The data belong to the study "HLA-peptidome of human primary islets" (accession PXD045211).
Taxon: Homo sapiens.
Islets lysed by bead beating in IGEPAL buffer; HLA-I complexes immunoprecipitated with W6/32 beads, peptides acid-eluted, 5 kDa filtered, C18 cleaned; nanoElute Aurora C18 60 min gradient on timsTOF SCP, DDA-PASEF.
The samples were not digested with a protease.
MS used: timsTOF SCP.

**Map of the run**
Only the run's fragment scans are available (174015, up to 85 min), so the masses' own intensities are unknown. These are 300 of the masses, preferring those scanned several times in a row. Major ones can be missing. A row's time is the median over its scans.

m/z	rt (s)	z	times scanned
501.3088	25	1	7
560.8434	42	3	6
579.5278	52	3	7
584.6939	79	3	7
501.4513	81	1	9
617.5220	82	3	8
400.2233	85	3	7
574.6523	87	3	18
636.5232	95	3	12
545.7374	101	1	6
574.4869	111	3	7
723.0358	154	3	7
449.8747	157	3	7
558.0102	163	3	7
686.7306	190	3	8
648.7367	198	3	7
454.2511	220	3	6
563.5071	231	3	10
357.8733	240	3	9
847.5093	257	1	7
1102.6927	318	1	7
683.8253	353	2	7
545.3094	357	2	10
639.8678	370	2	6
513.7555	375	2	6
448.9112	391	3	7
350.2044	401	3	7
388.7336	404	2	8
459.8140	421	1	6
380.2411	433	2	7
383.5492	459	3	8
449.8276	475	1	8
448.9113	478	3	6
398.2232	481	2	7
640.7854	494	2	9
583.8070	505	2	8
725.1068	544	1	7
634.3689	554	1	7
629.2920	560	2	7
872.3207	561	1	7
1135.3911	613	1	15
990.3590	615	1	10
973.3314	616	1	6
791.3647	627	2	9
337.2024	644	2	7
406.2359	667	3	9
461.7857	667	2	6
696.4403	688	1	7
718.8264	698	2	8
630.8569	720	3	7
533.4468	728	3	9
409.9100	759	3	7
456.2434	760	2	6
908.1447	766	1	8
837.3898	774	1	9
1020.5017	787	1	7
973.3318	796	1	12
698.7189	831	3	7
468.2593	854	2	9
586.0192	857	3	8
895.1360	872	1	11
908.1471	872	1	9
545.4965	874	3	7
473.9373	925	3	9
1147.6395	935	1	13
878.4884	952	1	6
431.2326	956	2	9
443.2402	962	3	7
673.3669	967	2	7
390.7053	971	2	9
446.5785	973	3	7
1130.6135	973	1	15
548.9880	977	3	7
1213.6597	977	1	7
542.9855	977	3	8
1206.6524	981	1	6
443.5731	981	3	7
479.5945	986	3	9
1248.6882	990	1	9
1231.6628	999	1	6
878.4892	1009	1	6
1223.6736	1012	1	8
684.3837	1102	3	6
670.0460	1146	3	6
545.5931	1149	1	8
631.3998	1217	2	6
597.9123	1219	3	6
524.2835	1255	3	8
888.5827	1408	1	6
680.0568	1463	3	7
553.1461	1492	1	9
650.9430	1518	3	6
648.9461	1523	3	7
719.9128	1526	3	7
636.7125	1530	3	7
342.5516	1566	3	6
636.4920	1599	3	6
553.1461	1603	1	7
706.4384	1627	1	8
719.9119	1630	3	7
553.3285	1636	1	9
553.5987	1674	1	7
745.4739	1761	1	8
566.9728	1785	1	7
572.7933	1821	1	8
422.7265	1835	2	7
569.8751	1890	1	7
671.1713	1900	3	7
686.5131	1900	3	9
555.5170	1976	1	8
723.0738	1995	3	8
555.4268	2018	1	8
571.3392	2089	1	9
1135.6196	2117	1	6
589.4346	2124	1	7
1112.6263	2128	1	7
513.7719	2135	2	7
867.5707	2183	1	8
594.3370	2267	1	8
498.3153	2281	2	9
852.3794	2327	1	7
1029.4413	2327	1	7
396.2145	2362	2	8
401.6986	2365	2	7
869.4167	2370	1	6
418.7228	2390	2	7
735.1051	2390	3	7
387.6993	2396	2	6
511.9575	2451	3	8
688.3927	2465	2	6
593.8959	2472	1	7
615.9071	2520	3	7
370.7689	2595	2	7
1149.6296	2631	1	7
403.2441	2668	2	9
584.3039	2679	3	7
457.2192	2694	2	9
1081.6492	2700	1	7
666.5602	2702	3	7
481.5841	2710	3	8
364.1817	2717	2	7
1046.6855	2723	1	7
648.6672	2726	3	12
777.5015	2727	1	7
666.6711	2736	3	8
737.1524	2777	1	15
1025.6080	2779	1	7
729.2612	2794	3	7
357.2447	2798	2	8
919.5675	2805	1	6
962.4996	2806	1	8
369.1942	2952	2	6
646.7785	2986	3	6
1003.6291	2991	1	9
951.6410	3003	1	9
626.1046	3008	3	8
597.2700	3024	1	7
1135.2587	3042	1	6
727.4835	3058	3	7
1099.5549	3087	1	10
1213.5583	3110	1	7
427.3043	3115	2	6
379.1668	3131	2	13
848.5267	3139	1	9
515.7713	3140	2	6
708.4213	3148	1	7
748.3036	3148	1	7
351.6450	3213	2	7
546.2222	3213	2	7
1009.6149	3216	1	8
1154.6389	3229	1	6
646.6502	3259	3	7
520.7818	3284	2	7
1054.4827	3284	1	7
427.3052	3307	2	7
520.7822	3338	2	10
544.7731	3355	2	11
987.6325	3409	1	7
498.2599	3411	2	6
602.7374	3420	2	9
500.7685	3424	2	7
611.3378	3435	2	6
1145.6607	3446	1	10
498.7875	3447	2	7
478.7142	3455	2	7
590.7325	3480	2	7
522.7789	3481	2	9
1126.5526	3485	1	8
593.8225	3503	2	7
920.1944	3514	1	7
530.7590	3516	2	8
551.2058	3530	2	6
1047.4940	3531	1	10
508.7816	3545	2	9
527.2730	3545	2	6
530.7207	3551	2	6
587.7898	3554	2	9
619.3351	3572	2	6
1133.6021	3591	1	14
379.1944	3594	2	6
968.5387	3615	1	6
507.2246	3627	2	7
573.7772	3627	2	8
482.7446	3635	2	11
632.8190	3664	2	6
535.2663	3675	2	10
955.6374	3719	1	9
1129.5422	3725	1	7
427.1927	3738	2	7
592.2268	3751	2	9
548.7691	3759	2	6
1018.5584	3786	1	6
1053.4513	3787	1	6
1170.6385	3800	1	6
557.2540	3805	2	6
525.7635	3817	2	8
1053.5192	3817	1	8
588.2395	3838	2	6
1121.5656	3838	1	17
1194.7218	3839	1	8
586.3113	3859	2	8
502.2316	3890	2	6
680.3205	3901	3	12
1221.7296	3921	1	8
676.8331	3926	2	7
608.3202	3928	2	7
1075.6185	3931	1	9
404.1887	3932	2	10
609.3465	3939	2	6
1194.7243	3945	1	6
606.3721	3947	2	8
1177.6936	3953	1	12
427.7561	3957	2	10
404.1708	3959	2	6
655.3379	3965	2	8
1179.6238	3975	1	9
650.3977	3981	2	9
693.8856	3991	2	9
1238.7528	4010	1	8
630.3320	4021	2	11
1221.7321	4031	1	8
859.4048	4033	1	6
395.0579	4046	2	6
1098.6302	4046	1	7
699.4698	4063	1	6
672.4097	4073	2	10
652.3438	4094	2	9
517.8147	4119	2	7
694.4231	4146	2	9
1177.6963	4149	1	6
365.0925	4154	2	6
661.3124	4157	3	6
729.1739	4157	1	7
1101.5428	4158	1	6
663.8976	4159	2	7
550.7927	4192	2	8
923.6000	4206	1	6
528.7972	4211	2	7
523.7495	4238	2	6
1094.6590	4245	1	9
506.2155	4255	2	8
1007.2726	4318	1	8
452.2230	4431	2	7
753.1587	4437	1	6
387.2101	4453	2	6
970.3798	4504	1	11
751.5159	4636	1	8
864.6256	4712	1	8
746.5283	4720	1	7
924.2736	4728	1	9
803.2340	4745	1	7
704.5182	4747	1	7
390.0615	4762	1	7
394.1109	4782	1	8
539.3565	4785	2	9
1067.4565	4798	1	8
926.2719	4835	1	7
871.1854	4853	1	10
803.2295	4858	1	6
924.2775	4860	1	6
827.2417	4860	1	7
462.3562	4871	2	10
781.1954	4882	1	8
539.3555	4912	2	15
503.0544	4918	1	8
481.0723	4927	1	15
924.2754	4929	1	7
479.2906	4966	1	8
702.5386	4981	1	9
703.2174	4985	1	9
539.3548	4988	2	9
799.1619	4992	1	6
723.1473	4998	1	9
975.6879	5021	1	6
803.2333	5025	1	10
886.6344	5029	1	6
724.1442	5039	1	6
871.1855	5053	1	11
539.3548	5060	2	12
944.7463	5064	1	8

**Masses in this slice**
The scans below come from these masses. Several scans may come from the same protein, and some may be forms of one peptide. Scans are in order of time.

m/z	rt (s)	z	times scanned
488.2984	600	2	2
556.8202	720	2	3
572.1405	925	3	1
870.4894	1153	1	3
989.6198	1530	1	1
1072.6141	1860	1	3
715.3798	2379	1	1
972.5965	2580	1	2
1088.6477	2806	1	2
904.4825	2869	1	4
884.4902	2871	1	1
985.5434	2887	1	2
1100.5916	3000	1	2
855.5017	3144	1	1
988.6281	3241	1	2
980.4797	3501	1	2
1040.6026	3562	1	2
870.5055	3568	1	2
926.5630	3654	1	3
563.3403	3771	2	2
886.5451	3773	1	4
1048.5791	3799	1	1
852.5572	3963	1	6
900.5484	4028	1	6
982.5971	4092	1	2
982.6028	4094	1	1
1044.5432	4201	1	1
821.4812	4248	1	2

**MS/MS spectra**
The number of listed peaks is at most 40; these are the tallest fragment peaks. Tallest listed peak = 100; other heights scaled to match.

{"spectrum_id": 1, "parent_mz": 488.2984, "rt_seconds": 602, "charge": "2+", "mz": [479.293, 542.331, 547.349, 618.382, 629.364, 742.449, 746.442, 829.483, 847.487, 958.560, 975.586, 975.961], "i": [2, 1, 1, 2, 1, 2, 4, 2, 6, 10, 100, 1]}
Assignment: KTQAISISK, probability 98%
Source protein: Huntingtin-interacting protein 1-related protein (HIP1R, O75146)
Ions assigned: y5 547.349 | y6 618.382 | y7 746.442 | y8 847.487 | b5 542.331 | b6 629.364 | b7 742.449 | b8 829.483 | p-H2O++ 479.293 | p 975.586

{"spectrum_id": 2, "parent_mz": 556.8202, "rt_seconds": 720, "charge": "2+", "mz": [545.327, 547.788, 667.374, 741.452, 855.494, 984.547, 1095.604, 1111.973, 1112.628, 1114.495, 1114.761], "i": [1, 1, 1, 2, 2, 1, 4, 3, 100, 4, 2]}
Assignment: KENPVVVAEK, probability 90%
Source protein: AN1-type zinc finger protein 5 (ZFAND5, O76080)
Ions assigned: y5 545.327 | y7 741.452 | y8 855.494 | y9 984.547 | b6 667.374 | p 1112.628

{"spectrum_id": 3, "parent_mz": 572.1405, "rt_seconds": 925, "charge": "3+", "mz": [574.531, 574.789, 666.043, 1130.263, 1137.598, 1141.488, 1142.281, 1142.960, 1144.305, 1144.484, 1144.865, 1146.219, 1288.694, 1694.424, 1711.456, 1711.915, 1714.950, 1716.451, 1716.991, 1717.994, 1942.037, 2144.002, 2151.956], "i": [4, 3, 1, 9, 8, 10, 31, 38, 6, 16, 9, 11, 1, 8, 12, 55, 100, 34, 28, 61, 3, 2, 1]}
Assignment: no reliable match

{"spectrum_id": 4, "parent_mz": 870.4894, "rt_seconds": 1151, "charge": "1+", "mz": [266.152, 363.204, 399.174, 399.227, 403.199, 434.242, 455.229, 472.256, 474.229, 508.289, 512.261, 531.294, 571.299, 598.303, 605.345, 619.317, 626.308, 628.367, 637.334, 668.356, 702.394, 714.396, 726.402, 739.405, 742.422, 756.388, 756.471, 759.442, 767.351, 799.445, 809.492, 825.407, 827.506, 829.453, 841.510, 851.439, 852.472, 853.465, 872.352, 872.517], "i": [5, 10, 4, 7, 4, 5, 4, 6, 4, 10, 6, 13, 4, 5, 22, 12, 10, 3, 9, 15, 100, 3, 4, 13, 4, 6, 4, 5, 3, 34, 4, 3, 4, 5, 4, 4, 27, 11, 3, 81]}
Assignment: APPPPAHAL, probability 99%
Source protein: Cbp/p300-interacting transactivator 4 (CITED4, Q96RK1)
Ions assigned: y5 508.289 | y6 605.345 | y7 702.394 | y8 799.445 | b3 266.152 | b4 363.204 | b6 531.294 | b7 668.356 | b8 739.405 | p-H2O 852.472 | p-NH3 853.465 | internal PPPAHA 571.299

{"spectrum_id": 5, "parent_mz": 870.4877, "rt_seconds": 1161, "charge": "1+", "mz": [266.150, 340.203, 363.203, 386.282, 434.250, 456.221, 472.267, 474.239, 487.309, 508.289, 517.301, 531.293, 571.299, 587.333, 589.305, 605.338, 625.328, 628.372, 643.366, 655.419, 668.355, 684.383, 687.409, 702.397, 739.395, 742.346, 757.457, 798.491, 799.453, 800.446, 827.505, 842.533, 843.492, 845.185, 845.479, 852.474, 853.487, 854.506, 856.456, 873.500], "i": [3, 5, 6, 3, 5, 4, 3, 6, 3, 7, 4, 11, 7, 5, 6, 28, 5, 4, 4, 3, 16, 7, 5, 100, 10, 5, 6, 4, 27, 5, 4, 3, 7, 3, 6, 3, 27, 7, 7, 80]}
The same precursor as scan 4 and at about the same time. Shared peaks include that scan's b4, b6, b7, b8, y5, y6, y7 and y8.
Assignment: APPPPAHAL, probability 99%
Source protein: Cbp/p300-interacting transactivator 4 (CITED4, Q96RK1)
Ions assigned: y3 340.203 | y5 508.289 | y6 605.338 | y7 702.397 | y8 799.453 | b3 266.150 | b4 363.203 | b6 531.293 | b7 668.355 | b8 739.395 | p-H2O 852.474 | internal PPPAHA 571.299 | y8 isotope 800.446

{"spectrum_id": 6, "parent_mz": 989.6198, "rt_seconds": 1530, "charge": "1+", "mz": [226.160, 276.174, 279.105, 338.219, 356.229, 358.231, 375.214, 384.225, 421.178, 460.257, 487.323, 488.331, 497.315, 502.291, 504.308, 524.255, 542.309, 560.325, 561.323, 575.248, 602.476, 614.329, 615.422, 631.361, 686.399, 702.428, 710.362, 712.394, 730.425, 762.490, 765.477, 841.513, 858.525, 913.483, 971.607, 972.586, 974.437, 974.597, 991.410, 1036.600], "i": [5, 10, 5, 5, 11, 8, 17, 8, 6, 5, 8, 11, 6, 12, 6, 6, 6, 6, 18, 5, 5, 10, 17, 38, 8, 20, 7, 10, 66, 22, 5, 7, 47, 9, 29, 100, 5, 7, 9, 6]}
Assignment: QVFKGAVKI, probability 98%
Source protein: Squalene synthase (FDFT1, P37268)
Ions assigned: y5 487.323 | y6 615.422 | y7 762.490 | b3 375.214 | b5 560.325 | b6 631.361 | b7 730.425 | b8 858.525 | b5-H2O 542.309 | b6-NH3 614.329 | b8-NH3 841.513 | a7 702.428 | p-H2O 971.607 | p-NH3 972.586 | internal FK 276.174 | internal KGAV 356.229

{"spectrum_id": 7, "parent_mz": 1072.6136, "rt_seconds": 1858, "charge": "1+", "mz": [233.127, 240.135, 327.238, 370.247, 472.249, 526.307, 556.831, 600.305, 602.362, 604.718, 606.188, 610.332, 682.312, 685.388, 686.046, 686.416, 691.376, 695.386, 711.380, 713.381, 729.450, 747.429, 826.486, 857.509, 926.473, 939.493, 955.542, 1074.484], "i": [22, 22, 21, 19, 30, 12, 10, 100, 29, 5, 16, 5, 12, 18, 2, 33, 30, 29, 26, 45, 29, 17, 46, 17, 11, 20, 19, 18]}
Assignment: SQQKQLLEV, probability 99%
Source protein: Golgin subfamily B member 1 (GOLGB1, Q14789)
Ions assigned: y6 729.450 | y7 857.509 | b4 472.249 | b5 600.305 | b6 713.381 | b7 826.486 | b8 955.542 | b6-H2O 695.386 | internal KQL 370.247

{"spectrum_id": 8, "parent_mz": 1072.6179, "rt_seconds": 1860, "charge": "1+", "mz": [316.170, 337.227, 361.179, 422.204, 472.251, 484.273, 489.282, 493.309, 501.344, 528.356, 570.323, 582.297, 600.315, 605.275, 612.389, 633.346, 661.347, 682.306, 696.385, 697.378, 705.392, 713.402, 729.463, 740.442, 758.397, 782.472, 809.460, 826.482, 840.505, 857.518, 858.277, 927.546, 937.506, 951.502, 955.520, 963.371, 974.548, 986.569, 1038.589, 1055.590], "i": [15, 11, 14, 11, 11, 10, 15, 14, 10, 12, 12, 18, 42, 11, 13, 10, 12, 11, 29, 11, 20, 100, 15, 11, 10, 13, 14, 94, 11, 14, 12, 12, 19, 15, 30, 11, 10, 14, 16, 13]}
Same precursor as scan 7 and at about the same time. Recurring here: scan 7's b4, b5, b7, b8, y6 and y7.
Assignment: SQQKQLLEV, probability 99%
Source protein: Golgin subfamily B member 1 (GOLGB1, Q14789)
Ions assigned: y6 729.463 | y7 857.518 | b4 472.251 | b5 600.315 | b6 713.402 | b7 826.482 | b8 955.520 | y7-NH3 840.505 | b5-H2O 582.297 | b6-NH3 696.385 | b7-NH3 809.460 | b8-H2O 937.506 | a3 316.170 | a8 927.546 | p-NH3 1055.590 | internal QLLE 484.273 | b6-NH3 isotope 697.378

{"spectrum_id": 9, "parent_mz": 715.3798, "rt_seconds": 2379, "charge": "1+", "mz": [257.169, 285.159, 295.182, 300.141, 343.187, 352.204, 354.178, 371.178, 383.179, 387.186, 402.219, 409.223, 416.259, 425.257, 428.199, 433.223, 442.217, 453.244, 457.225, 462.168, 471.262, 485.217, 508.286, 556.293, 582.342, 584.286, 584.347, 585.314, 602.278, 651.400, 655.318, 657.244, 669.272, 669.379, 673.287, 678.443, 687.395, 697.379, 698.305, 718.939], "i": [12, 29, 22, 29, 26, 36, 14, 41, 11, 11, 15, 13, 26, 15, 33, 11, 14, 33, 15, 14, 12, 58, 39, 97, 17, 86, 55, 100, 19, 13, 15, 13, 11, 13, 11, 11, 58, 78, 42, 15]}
Assignment: MPAAGGVL, probability 90%
Source protein: Hepatocyte growth factor-regulated tyrosine kinase substrate (HGS, O14964)
Ions assigned: y5 416.259 | y7 584.347 | b3 300.141 | b4 371.178 | b5 428.199 | b6 485.217 | b7 584.286 | a4 343.187 | a6 457.225 | a7 556.293 | p-H2O 697.379 | internal AGGV 285.159 | internal PAAGG 354.178 | internal PAAGGV 453.244

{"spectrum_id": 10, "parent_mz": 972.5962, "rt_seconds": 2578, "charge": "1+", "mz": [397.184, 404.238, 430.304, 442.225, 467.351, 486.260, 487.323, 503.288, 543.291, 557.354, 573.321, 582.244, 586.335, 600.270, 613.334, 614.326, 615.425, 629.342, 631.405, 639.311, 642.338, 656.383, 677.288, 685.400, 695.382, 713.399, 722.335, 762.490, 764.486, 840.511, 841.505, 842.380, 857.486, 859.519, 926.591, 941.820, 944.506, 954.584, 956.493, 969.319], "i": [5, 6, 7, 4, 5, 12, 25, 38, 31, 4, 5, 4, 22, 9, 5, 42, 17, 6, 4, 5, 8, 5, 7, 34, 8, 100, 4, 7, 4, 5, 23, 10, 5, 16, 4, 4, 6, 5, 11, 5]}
Compared with scan 6, this peptide measures about 17.02 Da lighter. Recurring here: that scan's y5, y6 and y7. Moved by the same mass: that scan's b5 to 543.291, b6 to 614.326, b7 to 713.399, b8 to 841.505.
Assignment: [-17.0265]-QVFKGAVKI, probability 98%
Source protein: Squalene synthase (FDFT1, P37268)
Ions assigned: y4 430.304 | y5 487.323 | y6 615.425 | y7 762.490 | b4 486.260 | b5 543.291 | b6 614.326 | b7 713.399 | b8 841.505 | b7-H2O 695.382 | a6 586.335 | a7 685.400 | p-H2O 954.584

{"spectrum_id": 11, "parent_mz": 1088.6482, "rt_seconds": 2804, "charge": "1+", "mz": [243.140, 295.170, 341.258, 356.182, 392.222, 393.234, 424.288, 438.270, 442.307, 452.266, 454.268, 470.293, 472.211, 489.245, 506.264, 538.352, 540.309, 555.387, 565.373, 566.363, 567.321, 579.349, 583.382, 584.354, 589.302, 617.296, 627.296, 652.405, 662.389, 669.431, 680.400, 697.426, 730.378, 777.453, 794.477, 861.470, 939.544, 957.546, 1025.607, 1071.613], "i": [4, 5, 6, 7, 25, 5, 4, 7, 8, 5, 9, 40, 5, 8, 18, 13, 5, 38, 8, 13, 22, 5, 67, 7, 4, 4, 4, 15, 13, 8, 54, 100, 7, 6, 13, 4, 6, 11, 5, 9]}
Assignment: KVIEINPYL, probability 99%
Source protein: Proteasome subunit beta type-5 (PSMB5, P28074) (or a close relative)
Ions assigned: y2 295.170 | y3 392.222 | y4 506.264 | y7 861.470 | b3 341.258 | b4 470.293 | b5 583.382 | b6 697.426 | b7 794.477 | b8 957.546 | y4-NH3 489.245 | y6-H2O 730.378 | b5-H2O 565.373 | b5-NH3 566.363 | b6-NH3 680.400 | b7-NH3 777.453 | b8-H2O 939.544 | a4 442.307 | a5 555.387 | a6 669.431 | p-NH3 1071.613

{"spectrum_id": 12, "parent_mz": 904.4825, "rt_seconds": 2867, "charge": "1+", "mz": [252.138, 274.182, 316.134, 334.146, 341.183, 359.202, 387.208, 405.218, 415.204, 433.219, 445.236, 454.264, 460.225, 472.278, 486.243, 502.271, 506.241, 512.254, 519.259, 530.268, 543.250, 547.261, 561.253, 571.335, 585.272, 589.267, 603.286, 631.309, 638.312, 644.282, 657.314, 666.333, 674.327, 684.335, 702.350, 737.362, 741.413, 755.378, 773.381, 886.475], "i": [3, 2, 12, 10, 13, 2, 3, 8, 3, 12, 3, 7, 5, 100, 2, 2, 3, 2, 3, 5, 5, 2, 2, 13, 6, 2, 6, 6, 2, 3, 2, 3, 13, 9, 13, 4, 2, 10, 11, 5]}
Assignment: TTMVPTAAL, probability 99%
Source protein: GPI-anchor transamidase component GPAA1 (GPAA1, O43292)
Ions assigned: y3 274.182 | y5 472.278 | y6 571.335 | b3 334.146 | b4 433.219 | b5 530.268 | b6 631.309 | b7 702.350 | b8 773.381 | y5-H2O 454.264 | b4-H2O 415.204 | b5-H2O 512.254 | b7-H2O 684.335 | b8-H2O 755.378 | a4 405.218 | a5 502.271 | p-H2O 886.475 | internal PTAA 341.183

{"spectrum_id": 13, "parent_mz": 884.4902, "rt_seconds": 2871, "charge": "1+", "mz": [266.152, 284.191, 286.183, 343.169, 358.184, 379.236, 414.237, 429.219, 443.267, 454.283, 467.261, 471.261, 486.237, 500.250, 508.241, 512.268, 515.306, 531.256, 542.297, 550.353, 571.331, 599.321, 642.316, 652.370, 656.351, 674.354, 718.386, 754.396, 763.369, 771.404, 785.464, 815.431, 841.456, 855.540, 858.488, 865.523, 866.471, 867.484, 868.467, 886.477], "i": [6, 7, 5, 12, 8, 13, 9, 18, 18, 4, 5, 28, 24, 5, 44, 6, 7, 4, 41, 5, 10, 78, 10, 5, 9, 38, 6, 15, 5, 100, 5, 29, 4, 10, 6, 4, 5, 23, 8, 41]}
Assignment: LPPYAGPGL, probability 99%
Source protein: Cbp/p300-interacting transactivator 4 (CITED4, Q96RK1)
Ions assigned: y5 414.237 | y7 674.354 | y8 771.404 | b4 471.261 | b5 542.297 | b6 599.321 | a4 443.267 | a6 571.331 | p-H2O 866.471 | internal PPYA 429.219 | internal PPYAG 486.237

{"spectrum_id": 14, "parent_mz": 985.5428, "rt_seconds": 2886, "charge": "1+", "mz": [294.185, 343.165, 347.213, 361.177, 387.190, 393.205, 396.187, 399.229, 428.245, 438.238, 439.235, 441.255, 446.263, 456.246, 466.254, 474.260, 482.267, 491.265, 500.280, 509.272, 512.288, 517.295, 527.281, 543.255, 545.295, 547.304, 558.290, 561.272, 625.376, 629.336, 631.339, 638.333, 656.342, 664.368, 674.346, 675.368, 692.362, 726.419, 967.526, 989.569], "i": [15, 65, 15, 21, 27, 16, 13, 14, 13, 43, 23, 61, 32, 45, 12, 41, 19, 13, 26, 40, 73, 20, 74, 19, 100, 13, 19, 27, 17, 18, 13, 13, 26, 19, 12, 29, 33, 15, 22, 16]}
Assignment: GTTTLAFKF, probability 99%
Source protein: Proteasome subunit beta type-5 (PSMB5, P28074) (or a close relative)
Ions assigned: y2 294.185 | y3 441.255 | y4 512.288 | y5 625.376 | y6 726.419 | b4 361.177 | b5 474.260 | b6 545.295 | b7 692.362 | b4-H2O 343.165 | b5-H2O 456.246 | b6-H2O 527.281 | b7-H2O 674.346 | a5 446.263 | a6 517.295 | a7 664.368 | p-H2O 967.526 | internal AFK 347.213

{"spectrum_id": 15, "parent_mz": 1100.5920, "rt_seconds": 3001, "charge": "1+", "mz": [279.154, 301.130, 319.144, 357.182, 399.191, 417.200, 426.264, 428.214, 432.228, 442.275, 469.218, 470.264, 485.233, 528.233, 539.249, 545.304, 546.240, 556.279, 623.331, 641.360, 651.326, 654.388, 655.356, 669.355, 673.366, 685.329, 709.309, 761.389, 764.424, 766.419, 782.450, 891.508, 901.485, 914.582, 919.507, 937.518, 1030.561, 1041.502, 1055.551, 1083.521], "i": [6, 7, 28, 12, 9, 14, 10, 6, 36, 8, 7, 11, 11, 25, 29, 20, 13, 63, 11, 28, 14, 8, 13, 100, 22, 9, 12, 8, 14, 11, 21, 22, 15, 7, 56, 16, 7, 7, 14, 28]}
Assignment: AQLDQLLHY, probability 99%
Source protein: Secretogranin-1 (CHGB, P05060)
Ions assigned: y2 319.144 | y3 432.228 | y4 545.304 | y5 673.366 | y7 901.485 | b4 428.214 | b5 556.279 | b6 669.355 | b7 782.450 | b8 919.507 | y2-H2O 301.130 | b5-NH3 539.249 | b7-H2O 764.424 | a6 641.360 | a8 891.508 | internal QLD 357.182 | internal LDQL 470.264 | internal QLDQ 485.233

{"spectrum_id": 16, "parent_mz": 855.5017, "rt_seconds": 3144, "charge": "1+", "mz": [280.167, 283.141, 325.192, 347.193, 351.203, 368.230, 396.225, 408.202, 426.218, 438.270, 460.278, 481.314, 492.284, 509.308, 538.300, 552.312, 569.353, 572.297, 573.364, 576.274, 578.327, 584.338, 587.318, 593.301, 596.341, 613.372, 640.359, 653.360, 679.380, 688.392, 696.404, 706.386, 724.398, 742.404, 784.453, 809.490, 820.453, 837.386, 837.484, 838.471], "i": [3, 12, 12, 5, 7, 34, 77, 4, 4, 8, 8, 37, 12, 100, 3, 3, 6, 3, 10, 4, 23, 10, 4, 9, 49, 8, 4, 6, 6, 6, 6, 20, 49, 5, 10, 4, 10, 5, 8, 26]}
Assignment: APNIISQL, probability 99%
Source protein: Peroxiredoxin-5, mitochondrial (PRDX5, P30044)
Ions assigned: y3 347.193 | y4 460.278 | y5 573.364 | y7 784.453 | b3 283.141 | b4 396.225 | b5 509.308 | b6 596.341 | b7 724.398 | b5-NH3 492.284 | b6-H2O 578.327 | b7-H2O 706.386 | a4 368.230 | a5 481.314 | a7 696.404 | p-H2O 837.484 | p-NH3 838.471 | internal PNI 325.192 | internal PNII 438.270 | internal PNIISQ 653.360

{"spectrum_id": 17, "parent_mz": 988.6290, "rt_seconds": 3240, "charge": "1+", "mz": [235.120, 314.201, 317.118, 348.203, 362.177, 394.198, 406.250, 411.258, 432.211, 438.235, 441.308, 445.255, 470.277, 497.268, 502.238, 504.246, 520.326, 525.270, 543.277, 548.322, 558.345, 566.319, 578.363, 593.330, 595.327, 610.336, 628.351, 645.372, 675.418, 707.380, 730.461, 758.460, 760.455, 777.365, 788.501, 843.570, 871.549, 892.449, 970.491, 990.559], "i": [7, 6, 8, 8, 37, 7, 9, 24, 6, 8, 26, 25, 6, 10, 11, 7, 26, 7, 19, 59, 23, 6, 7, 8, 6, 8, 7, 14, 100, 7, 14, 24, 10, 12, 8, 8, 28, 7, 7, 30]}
Assignment: SLLPHPIIV, probability 99%
Source protein: TBC1 domain family member 8 (TBC1D8, O95759)
Ions assigned: y4 441.308 | y5 578.363 | y6 675.418 | y7 788.501 | b3 314.201 | b4 411.258 | b5 548.322 | b6 645.372 | b7 758.460 | b8 871.549 | a5 520.326 | a7 730.461 | internal PH 235.120 | internal LPH 348.203 | internal LPHP 445.255 | internal PHPII 558.345

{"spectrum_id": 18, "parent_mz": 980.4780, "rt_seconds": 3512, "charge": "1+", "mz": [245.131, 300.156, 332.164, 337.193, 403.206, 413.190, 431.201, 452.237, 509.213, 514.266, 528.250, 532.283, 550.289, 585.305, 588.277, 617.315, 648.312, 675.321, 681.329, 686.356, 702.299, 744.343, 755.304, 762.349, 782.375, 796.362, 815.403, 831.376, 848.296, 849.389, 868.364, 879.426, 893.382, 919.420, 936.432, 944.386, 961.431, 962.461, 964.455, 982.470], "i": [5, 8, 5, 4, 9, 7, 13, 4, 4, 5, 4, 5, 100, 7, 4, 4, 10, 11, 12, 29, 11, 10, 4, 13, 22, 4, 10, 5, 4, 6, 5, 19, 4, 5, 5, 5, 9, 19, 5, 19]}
Assignment: TPTMPFSSL, probability 99%
Source protein: Receptor-interacting serine/threonine-protein kinase 1 (RIPK1, Q13546)
Ions assigned: y5 550.289 | y6 681.329 | y7 782.375 | y8 879.426 | b3 300.156 | b4 431.201 | b5 528.250 | b6 675.321 | b7 762.349 | b8 849.389 | y5-H2O 532.283 | b4-H2O 413.190 | b7-H2O 744.343 | b8-H2O 831.376 | a4 403.206 | p-H2O 962.461 | internal PF 245.131 | internal PFS 332.164

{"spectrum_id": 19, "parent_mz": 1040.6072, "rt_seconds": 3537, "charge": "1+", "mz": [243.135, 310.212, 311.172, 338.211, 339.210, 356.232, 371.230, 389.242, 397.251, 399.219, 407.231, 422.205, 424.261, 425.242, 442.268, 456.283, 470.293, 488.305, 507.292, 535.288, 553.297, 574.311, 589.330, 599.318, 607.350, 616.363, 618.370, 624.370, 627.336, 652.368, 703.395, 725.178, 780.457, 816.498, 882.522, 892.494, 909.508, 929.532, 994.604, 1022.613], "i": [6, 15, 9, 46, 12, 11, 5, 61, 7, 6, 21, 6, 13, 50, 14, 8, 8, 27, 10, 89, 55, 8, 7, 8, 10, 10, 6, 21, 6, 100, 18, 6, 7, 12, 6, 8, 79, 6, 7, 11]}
Assignment: [-17.0265]-QLLSQVKEL, probability 99%
Source protein: Golgin subfamily B member 1 (GOLGB1, Q14789)
Ions assigned: y3 389.242 | y4 488.305 | y5 616.363 | y6 703.395 | y7 816.498 | b3 338.211 | b4 425.242 | b5 553.297 | b6 652.368 | b7 780.457 | b8 909.508 | y2-H2O 243.135 | y3-H2O 371.230 | y4-H2O 470.293 | y5-NH3 599.318 | b4-H2O 407.231 | b5-H2O 535.288 | b8-NH3 892.494 | a3 310.212 | a4 397.251 | a6 624.370 | p-H2O 1022.613 | internal QVK 356.232 | internal LLSQ 442.268 | b3 isotope 339.210

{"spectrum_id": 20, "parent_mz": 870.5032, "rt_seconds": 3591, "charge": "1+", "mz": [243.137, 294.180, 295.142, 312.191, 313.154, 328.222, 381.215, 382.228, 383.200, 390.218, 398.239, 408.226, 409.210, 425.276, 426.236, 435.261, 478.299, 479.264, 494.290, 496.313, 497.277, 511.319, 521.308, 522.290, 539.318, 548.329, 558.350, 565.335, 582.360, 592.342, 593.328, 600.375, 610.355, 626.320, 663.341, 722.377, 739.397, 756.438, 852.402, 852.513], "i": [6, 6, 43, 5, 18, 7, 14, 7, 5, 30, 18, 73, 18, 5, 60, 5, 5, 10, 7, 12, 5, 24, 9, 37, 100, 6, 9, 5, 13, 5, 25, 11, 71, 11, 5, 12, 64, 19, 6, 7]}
Assignment: NPTLLAEL, probability 99%
Source protein: Dystrobrevin alpha (DTNA, Q9Y4J8) (or a close relative)
Ions assigned: y5 558.350 | b3 313.154 | b4 426.236 | b5 539.318 | b6 610.355 | b7 739.397 | y2-H2O 243.137 | b4-H2O 408.226 | b4-NH3 409.210 | b5-H2O 521.308 | b5-NH3 522.290 | b6-H2O 592.342 | b6-NH3 593.328 | b7-NH3 722.377 | a4 398.239 | a5 511.319 | a6 582.360 | internal PTL-H2O 294.180 | internal PTL 312.191 | internal TLL 328.222 | internal PTLL 425.276 | internal PTLLA 496.313

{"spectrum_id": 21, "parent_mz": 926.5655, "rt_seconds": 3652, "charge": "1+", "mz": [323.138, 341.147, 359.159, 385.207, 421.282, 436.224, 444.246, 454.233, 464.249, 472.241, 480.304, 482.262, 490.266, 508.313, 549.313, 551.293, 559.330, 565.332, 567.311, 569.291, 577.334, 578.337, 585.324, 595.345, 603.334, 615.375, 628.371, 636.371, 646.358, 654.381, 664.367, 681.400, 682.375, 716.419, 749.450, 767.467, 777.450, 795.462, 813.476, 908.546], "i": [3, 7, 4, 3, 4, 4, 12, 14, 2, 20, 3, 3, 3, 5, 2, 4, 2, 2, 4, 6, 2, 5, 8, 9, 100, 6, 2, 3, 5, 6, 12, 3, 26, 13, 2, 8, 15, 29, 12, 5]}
Assignment: LPLPSSSIL, probability 99%
Source protein: Huntingtin-interacting protein 1-related protein (HIP1R, O75146)
Ions assigned: y6 603.334 | y7 716.419 | y8 813.476 | b4 421.282 | b5 508.313 | b6 595.345 | b7 682.375 | b8 795.462 | y6-H2O 585.324 | b6-H2O 577.334 | b7-H2O 664.367 | b8-H2O 777.450 | a7 654.381 | a8 767.467 | p-H2O 908.546 | internal PSSS 359.159 | internal LPSS 385.207 | internal PSSSI 472.241 | internal PLPSS 482.262 | internal PLPSSS 569.291

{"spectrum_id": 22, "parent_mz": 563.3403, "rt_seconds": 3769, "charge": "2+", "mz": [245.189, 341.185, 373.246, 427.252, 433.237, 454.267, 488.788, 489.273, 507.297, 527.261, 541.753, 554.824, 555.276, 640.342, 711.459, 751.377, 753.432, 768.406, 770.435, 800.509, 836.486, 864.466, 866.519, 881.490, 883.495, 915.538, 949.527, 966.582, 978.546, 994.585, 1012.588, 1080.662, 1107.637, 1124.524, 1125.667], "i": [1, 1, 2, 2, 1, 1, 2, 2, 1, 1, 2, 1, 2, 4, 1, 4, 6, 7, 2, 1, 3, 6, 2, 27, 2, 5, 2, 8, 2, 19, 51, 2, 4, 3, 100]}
Assignment: IPDKWIQLL, probability 95%
Source protein: 1,4-alpha-glucan-branching enzyme (GBE1, Q04446)
Ions assigned: y2 245.189 | y3 373.246 | y6 800.509 | y7 915.538 | y8 1012.588 | b4 454.267 | b5 640.342 | b6 753.432 | b7 881.490 | b8 994.585 | b7-NH3 864.466 | b8-H2O++ 488.788 | b8-NH3++ 489.273 | a8 966.582 | p-NH3++ 554.824 | p 1125.667 | internal PDK 341.185 | internal PDKW 527.261 | internal PDKWIQ 768.406

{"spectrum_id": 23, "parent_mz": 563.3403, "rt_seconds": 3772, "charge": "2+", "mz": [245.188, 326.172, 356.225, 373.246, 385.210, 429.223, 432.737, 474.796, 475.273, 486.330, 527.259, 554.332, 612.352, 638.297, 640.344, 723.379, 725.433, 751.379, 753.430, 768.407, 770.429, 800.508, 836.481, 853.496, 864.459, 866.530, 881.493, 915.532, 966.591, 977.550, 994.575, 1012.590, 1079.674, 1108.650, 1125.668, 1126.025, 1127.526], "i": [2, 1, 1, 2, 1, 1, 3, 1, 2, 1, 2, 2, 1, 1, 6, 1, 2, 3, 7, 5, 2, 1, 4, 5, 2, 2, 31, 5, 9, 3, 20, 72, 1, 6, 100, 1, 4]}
The same precursor as scan 22 and at about the same time. Recurring here: scan 22's b6, b7, b8, y2, y3, y6, y7 and y8.
Assignment: IPDKWIQLL, probability 70% / IPDWKLQLL, probability 25%
The evidence is split between these peptides.
Source protein: 1,4-alpha-glucan-branching enzyme (GBE1, Q04446), if the peptide is right
Ions assigned (first sequence): y2 245.188 | y3 373.246 | y4 486.330 | y6 800.508 | y7 915.532 | y8 1012.590 | b3 326.172 | b5 640.344 | b6 753.430 | b7 881.493 | b8 994.575 | y3-NH3 356.225 | b7-NH3 864.459 | b7-NH3++ 432.737 | b8-NH3 977.550 | a5 612.352 | a6 725.433 | a7 853.496 | a8 966.591 | p-H2O++ 554.332 | p 1125.668 | internal PDKW 527.259 | internal PDKWIQ 768.407

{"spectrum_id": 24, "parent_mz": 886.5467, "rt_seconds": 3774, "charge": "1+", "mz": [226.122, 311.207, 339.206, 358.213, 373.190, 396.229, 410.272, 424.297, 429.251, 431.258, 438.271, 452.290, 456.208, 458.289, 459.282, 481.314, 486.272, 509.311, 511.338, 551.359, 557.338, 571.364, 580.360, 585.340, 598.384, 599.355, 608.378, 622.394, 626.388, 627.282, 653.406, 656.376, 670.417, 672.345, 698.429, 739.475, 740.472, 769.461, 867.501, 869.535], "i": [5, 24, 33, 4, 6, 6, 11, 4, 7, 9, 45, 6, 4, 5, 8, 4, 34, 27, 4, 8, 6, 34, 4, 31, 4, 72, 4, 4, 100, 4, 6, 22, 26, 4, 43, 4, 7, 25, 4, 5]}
Assignment: FLPAGIVAV, probability 99%
Source protein: Protein ecdysoneless homolog (ECD, O95905)
Ions assigned: y7 626.388 | y8 739.475 | b3 358.213 | b4 429.251 | b5 486.272 | b6 599.355 | b7 698.429 | b8 769.461 | a6 571.364 | internal PAG 226.122 | internal LPAG 339.206 | internal PAGIV 438.271 | internal PAGIVA 509.311

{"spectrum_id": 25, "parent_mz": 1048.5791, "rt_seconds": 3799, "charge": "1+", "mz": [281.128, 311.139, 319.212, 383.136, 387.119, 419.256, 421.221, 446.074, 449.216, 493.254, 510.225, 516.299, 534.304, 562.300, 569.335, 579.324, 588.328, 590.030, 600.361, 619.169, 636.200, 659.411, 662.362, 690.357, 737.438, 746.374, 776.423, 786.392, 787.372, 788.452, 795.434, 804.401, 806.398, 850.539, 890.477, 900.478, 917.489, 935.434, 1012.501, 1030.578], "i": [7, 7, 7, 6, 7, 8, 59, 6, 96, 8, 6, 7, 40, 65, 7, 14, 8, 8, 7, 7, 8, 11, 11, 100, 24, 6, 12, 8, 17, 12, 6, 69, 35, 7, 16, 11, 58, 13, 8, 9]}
Assignment: [-17.0265]-QLSHLQNLI, probability 99%
Source protein: Golgin subfamily B member 1 (GOLGB1, Q14789)
Ions assigned: y6 737.438 | b4 449.216 | b5 562.300 | b6 690.357 | b7 804.401 | b8 917.489 | b7-H2O 786.392 | b7-NH3 787.372 | a4 421.221 | a5 534.304 | a6 662.362 | p-H2O 1030.578 | internal HLQN 493.254

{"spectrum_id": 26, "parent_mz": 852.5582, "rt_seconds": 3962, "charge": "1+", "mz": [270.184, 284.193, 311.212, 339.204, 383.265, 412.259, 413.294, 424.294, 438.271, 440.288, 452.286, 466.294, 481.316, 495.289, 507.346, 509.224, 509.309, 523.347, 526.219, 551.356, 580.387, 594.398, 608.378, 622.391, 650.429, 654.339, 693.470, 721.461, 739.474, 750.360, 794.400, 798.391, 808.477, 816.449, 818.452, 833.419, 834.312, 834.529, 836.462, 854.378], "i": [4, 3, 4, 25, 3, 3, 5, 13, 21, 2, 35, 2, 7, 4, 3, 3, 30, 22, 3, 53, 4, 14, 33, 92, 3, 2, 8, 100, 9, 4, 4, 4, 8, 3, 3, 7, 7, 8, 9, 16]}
Assignment: LPAGIVAVL, probability 75% / IPQLVGIL, probability 20%
The evidence is split between these peptides.
Source protein: Protein ecdysoneless homolog (ECD, O95905), if the peptide is right
Ions assigned (first sequence): y8 739.474 | b4 339.204 | b5 452.286 | b6 551.356 | b7 622.391 | b8 721.461 | y3-H2O 284.193 | y4-H2O 383.265 | a4 311.212 | a5 424.294 | a7 594.398 | a8 693.470 | internal GIV 270.184 | internal PAGIV 438.271 | internal PAGIVA 509.309

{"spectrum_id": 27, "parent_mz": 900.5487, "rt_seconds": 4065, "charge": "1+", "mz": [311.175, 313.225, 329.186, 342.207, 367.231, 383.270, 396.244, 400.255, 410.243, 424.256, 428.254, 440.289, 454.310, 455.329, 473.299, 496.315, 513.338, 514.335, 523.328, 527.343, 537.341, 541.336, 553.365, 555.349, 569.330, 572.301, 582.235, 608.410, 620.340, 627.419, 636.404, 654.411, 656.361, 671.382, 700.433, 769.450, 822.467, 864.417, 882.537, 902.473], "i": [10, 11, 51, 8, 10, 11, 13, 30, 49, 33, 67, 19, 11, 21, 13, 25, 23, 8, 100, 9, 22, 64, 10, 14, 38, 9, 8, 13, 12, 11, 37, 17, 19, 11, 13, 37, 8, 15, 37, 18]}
Assignment: TVAGVLLDI, probability 95%
Source protein: Sphingosine-1-phosphate transporter SPNS2 (SPNS2, Q8IVW8)
Ions assigned: y4 473.299 | y7 700.433 | b4 329.186 | b5 428.254 | b6 541.336 | b7 654.411 | b8 769.450 | y3-H2O 342.207 | b4-H2O 311.175 | b5-H2O 410.243 | b6-H2O 523.328 | b7-H2O 636.404 | a5 400.255 | a6 513.338 | p-H2O 882.537 | internal GVLL 383.270 | a6 isotope 514.335

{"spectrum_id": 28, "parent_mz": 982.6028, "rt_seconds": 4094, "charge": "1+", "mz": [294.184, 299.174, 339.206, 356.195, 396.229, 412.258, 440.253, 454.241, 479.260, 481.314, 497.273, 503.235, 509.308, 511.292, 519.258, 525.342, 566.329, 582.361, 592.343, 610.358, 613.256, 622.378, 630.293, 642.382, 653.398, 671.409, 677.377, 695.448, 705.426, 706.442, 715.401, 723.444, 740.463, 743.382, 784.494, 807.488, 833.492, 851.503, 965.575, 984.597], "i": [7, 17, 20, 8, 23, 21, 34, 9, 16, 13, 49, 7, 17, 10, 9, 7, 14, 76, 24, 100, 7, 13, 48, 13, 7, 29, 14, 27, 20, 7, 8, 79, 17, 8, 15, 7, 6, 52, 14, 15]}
Assignment: TPLQGILQL, probability 99%
Source protein: Huntingtin-interacting protein 1-related protein (HIP1R, O75146)
Ions assigned: y6 671.409 | y7 784.494 | b4 440.253 | b5 497.273 | b6 610.358 | b7 723.444 | b8 851.503 | b5-H2O 479.260 | b6-H2O 592.343 | b7-H2O 705.426 | b8-H2O 833.492 | a4 412.258 | a6 582.361 | a7 695.448 | p-NH3 965.575 | internal LQG 299.174 | internal PLQ 339.206 | internal PLQG 396.229 | internal PLQGI 509.308

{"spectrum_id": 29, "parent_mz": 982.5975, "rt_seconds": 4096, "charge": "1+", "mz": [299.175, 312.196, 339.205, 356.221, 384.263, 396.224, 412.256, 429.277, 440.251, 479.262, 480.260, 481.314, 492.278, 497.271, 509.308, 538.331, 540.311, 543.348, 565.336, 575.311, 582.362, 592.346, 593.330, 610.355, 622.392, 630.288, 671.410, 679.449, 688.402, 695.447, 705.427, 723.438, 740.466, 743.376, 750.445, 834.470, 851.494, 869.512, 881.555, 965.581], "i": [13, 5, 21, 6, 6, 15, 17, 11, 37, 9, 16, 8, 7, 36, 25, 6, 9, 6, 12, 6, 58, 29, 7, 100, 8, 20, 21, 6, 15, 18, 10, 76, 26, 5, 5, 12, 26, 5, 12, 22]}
Same precursor as scan 28 and at about the same time. Shared peaks include scan 28's b4, b5, b6, b7, b8 and y6.
Assignment: TPLQGILQL, probability 99%
Source protein: Huntingtin-interacting protein 1-related protein (HIP1R, O75146)
Ions assigned: y5 543.348 | y6 671.410 | y8 881.555 | b3 312.196 | b4 440.251 | b5 497.271 | b6 610.355 | b7 723.438 | b8 851.494 | b5-H2O 479.262 | b6-H2O 592.346 | b6-NH3 593.330 | b7-H2O 705.427 | b8-NH3 834.470 | a4 412.256 | a6 582.362 | a7 695.447 | p-NH3 965.581 | internal LQG 299.175 | internal PLQ 339.205 | internal PLQG 396.224 | internal PLQGI 509.308 | internal PLQGIL 622.392

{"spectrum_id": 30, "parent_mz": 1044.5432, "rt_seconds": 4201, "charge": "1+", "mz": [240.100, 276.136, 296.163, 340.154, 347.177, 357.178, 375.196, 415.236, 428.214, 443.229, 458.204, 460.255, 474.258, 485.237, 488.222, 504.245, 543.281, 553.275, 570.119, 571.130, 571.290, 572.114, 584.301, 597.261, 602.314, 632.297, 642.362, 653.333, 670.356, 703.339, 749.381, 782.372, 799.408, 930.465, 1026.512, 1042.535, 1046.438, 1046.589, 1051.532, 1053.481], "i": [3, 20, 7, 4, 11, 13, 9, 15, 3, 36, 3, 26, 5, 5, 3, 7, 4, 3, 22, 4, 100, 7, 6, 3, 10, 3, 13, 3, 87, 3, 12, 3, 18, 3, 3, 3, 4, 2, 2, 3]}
Assignment: [-17.0265]-QLAFQVEQV, probability 99%
Source protein: Huntingtin-interacting protein 1-related protein (HIP1R, O75146)
Ions assigned: y3 375.196 | y4 474.258 | y5 602.314 | y6 749.381 | b3 296.163 | b4 443.229 | b5 571.290 | b6 670.356 | b7 799.408 | y3-H2O 357.178 | y5-H2O 584.301 | b5-H2O 553.275 | b6-NH3 653.333 | b7-NH3 782.372 | a4 415.236 | a6 642.362 | p-H2O 1026.512 | internal FQ 276.136 | internal AFQ 347.177 | internal LAFQ 460.255 | internal QVEQ 485.237 | internal FQVE 504.245

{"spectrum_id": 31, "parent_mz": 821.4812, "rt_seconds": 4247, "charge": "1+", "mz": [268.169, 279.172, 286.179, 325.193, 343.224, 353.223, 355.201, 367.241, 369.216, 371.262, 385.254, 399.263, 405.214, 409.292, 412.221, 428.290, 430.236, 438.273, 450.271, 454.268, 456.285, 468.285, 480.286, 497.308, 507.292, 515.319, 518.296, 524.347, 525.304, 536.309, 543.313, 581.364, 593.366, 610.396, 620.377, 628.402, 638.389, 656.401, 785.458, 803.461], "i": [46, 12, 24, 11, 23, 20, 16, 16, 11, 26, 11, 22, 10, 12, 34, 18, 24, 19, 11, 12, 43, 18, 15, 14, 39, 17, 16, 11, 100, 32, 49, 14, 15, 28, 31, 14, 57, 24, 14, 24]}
Assignment: ATLLGSLF, probability 99%
Source protein: GPI-anchor transamidase component GPAA1 (GPAA1, O43292)
Ions assigned: y2 279.172 | y5 536.309 | b3 286.179 | b4 399.263 | b5 456.285 | b6 543.313 | b7 656.401 | y4-H2O 405.214 | y5-H2O 518.296 | b5-H2O 438.273 | b6-H2O 525.304 | b7-H2O 638.389 | a4 371.262 | a5 428.290 | a6 515.319 | a7 628.402

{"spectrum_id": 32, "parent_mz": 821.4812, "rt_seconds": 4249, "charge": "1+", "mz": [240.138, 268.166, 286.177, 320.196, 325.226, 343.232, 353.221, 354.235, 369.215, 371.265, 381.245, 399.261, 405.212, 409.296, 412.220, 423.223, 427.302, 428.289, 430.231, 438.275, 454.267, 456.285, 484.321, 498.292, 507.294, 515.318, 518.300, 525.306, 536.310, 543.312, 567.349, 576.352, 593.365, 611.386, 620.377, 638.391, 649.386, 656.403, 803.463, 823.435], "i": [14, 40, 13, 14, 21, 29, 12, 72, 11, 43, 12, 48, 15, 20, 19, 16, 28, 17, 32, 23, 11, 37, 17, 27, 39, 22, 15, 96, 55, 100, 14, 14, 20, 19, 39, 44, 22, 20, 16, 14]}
The same precursor as scan 31 and at about the same time. Shared peaks include that scan's b3, b4, b5, b6, b7 and y5.
Assignment: ATLLGSLF, probability 99%
Source protein: GPI-anchor transamidase component GPAA1 (GPAA1, O43292)
Ions assigned: y4 423.223 | y5 536.310 | y6 649.386 | b3 286.177 | b4 399.261 | b5 456.285 | b6 543.312 | b7 656.403 | y4-H2O 405.212 | y5-H2O 518.300 | b4-H2O 381.245 | b5-H2O 438.275 | b6-H2O 525.306 | b7-H2O 638.391 | a4 371.265 | a5 428.289 | a6 515.318 | p-H2O 803.463

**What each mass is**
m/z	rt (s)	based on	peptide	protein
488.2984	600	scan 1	KTQAISISK	HIP1R
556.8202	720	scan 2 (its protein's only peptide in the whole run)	KENPVVVAEK	ZFAND5 (rests on one peptide)
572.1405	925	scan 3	unknown	-
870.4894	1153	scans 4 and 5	APPPPAHAL	CITED4
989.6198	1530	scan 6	QVFKGAVKI	FDFT1
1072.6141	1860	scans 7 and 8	SQQKQLLEV	GOLGB1
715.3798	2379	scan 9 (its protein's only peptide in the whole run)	MPAAGGVL	HGS (rests on one peptide)
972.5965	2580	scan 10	[-17.0265]-QVFKGAVKI	FDFT1
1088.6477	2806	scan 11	KVIEINPYL	PSMB5 (or a close relative)
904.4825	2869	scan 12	TTMVPTAAL	GPAA1
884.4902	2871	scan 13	LPPYAGPGL	CITED4
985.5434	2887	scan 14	GTTTLAFKF	PSMB5 (or a close relative)
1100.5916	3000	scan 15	AQLDQLLHY	CHGB
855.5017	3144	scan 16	APNIISQL	PRDX5
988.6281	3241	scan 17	SLLPHPIIV	TBC1D8
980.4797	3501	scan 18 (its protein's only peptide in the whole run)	TPTMPFSSL	RIPK1 (rests on one peptide)
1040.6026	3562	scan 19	[-17.0265]-QLLSQVKEL	GOLGB1
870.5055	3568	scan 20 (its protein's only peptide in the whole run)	NPTLLAEL	DTNA (or a close relative) (rests on one peptide)
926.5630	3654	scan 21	LPLPSSSIL	HIP1R
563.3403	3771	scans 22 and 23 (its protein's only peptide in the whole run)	IPDKWIQLL	GBE1 (rests on one peptide)
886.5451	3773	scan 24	FLPAGIVAV	ECD
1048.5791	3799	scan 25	[-17.0265]-QLSHLQNLI	GOLGB1
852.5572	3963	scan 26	LPAGIVAVL (uncertain)	ECD, if the peptide is right
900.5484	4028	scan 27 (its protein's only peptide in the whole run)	TVAGVLLDI	SPNS2 (rests on one peptide)
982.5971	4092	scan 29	TPLQGILQL	HIP1R
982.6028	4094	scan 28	TPLQGILQL	HIP1R
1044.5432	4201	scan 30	[-17.0265]-QLAFQVEQV	HIP1R
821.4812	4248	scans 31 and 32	ATLLGSLF	GPAA1

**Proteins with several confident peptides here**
- Scans 1, 21, 28, 29 and 30: 4 peptides of Huntingtin-interacting protein 1-related protein (HIP1R, O75146). These scans cover residues 29-37, 74-82, 491-499 and 755-763 of its 1068 residues.
- Scans 4, 5 and 13: 2 peptides of Cbp/p300-interacting transactivator 4 (CITED4, Q96RK1). These scans cover residues 32-40 and 121-129 of its 184 residues.
- Scans 7, 8, 19 and 25: 3 peptides of Golgin subfamily B member 1 (GOLGB1, Q14789). These scans cover residues 748-756, 2549-2557 and 2980-2988 of its 3259 residues.
- Scans 11 and 14: 2 peptides of Proteasome subunit beta type-5 (PSMB5, P28074). These scans cover residues 59-67 and 92-100 of its 263 residues. Each could also come from a close relative.
- Scans 12, 31 and 32: 2 peptides of GPI-anchor transamidase component GPAA1 (GPAA1, O43292). These scans cover residues 526-534 and 555-562 of its 621 residues.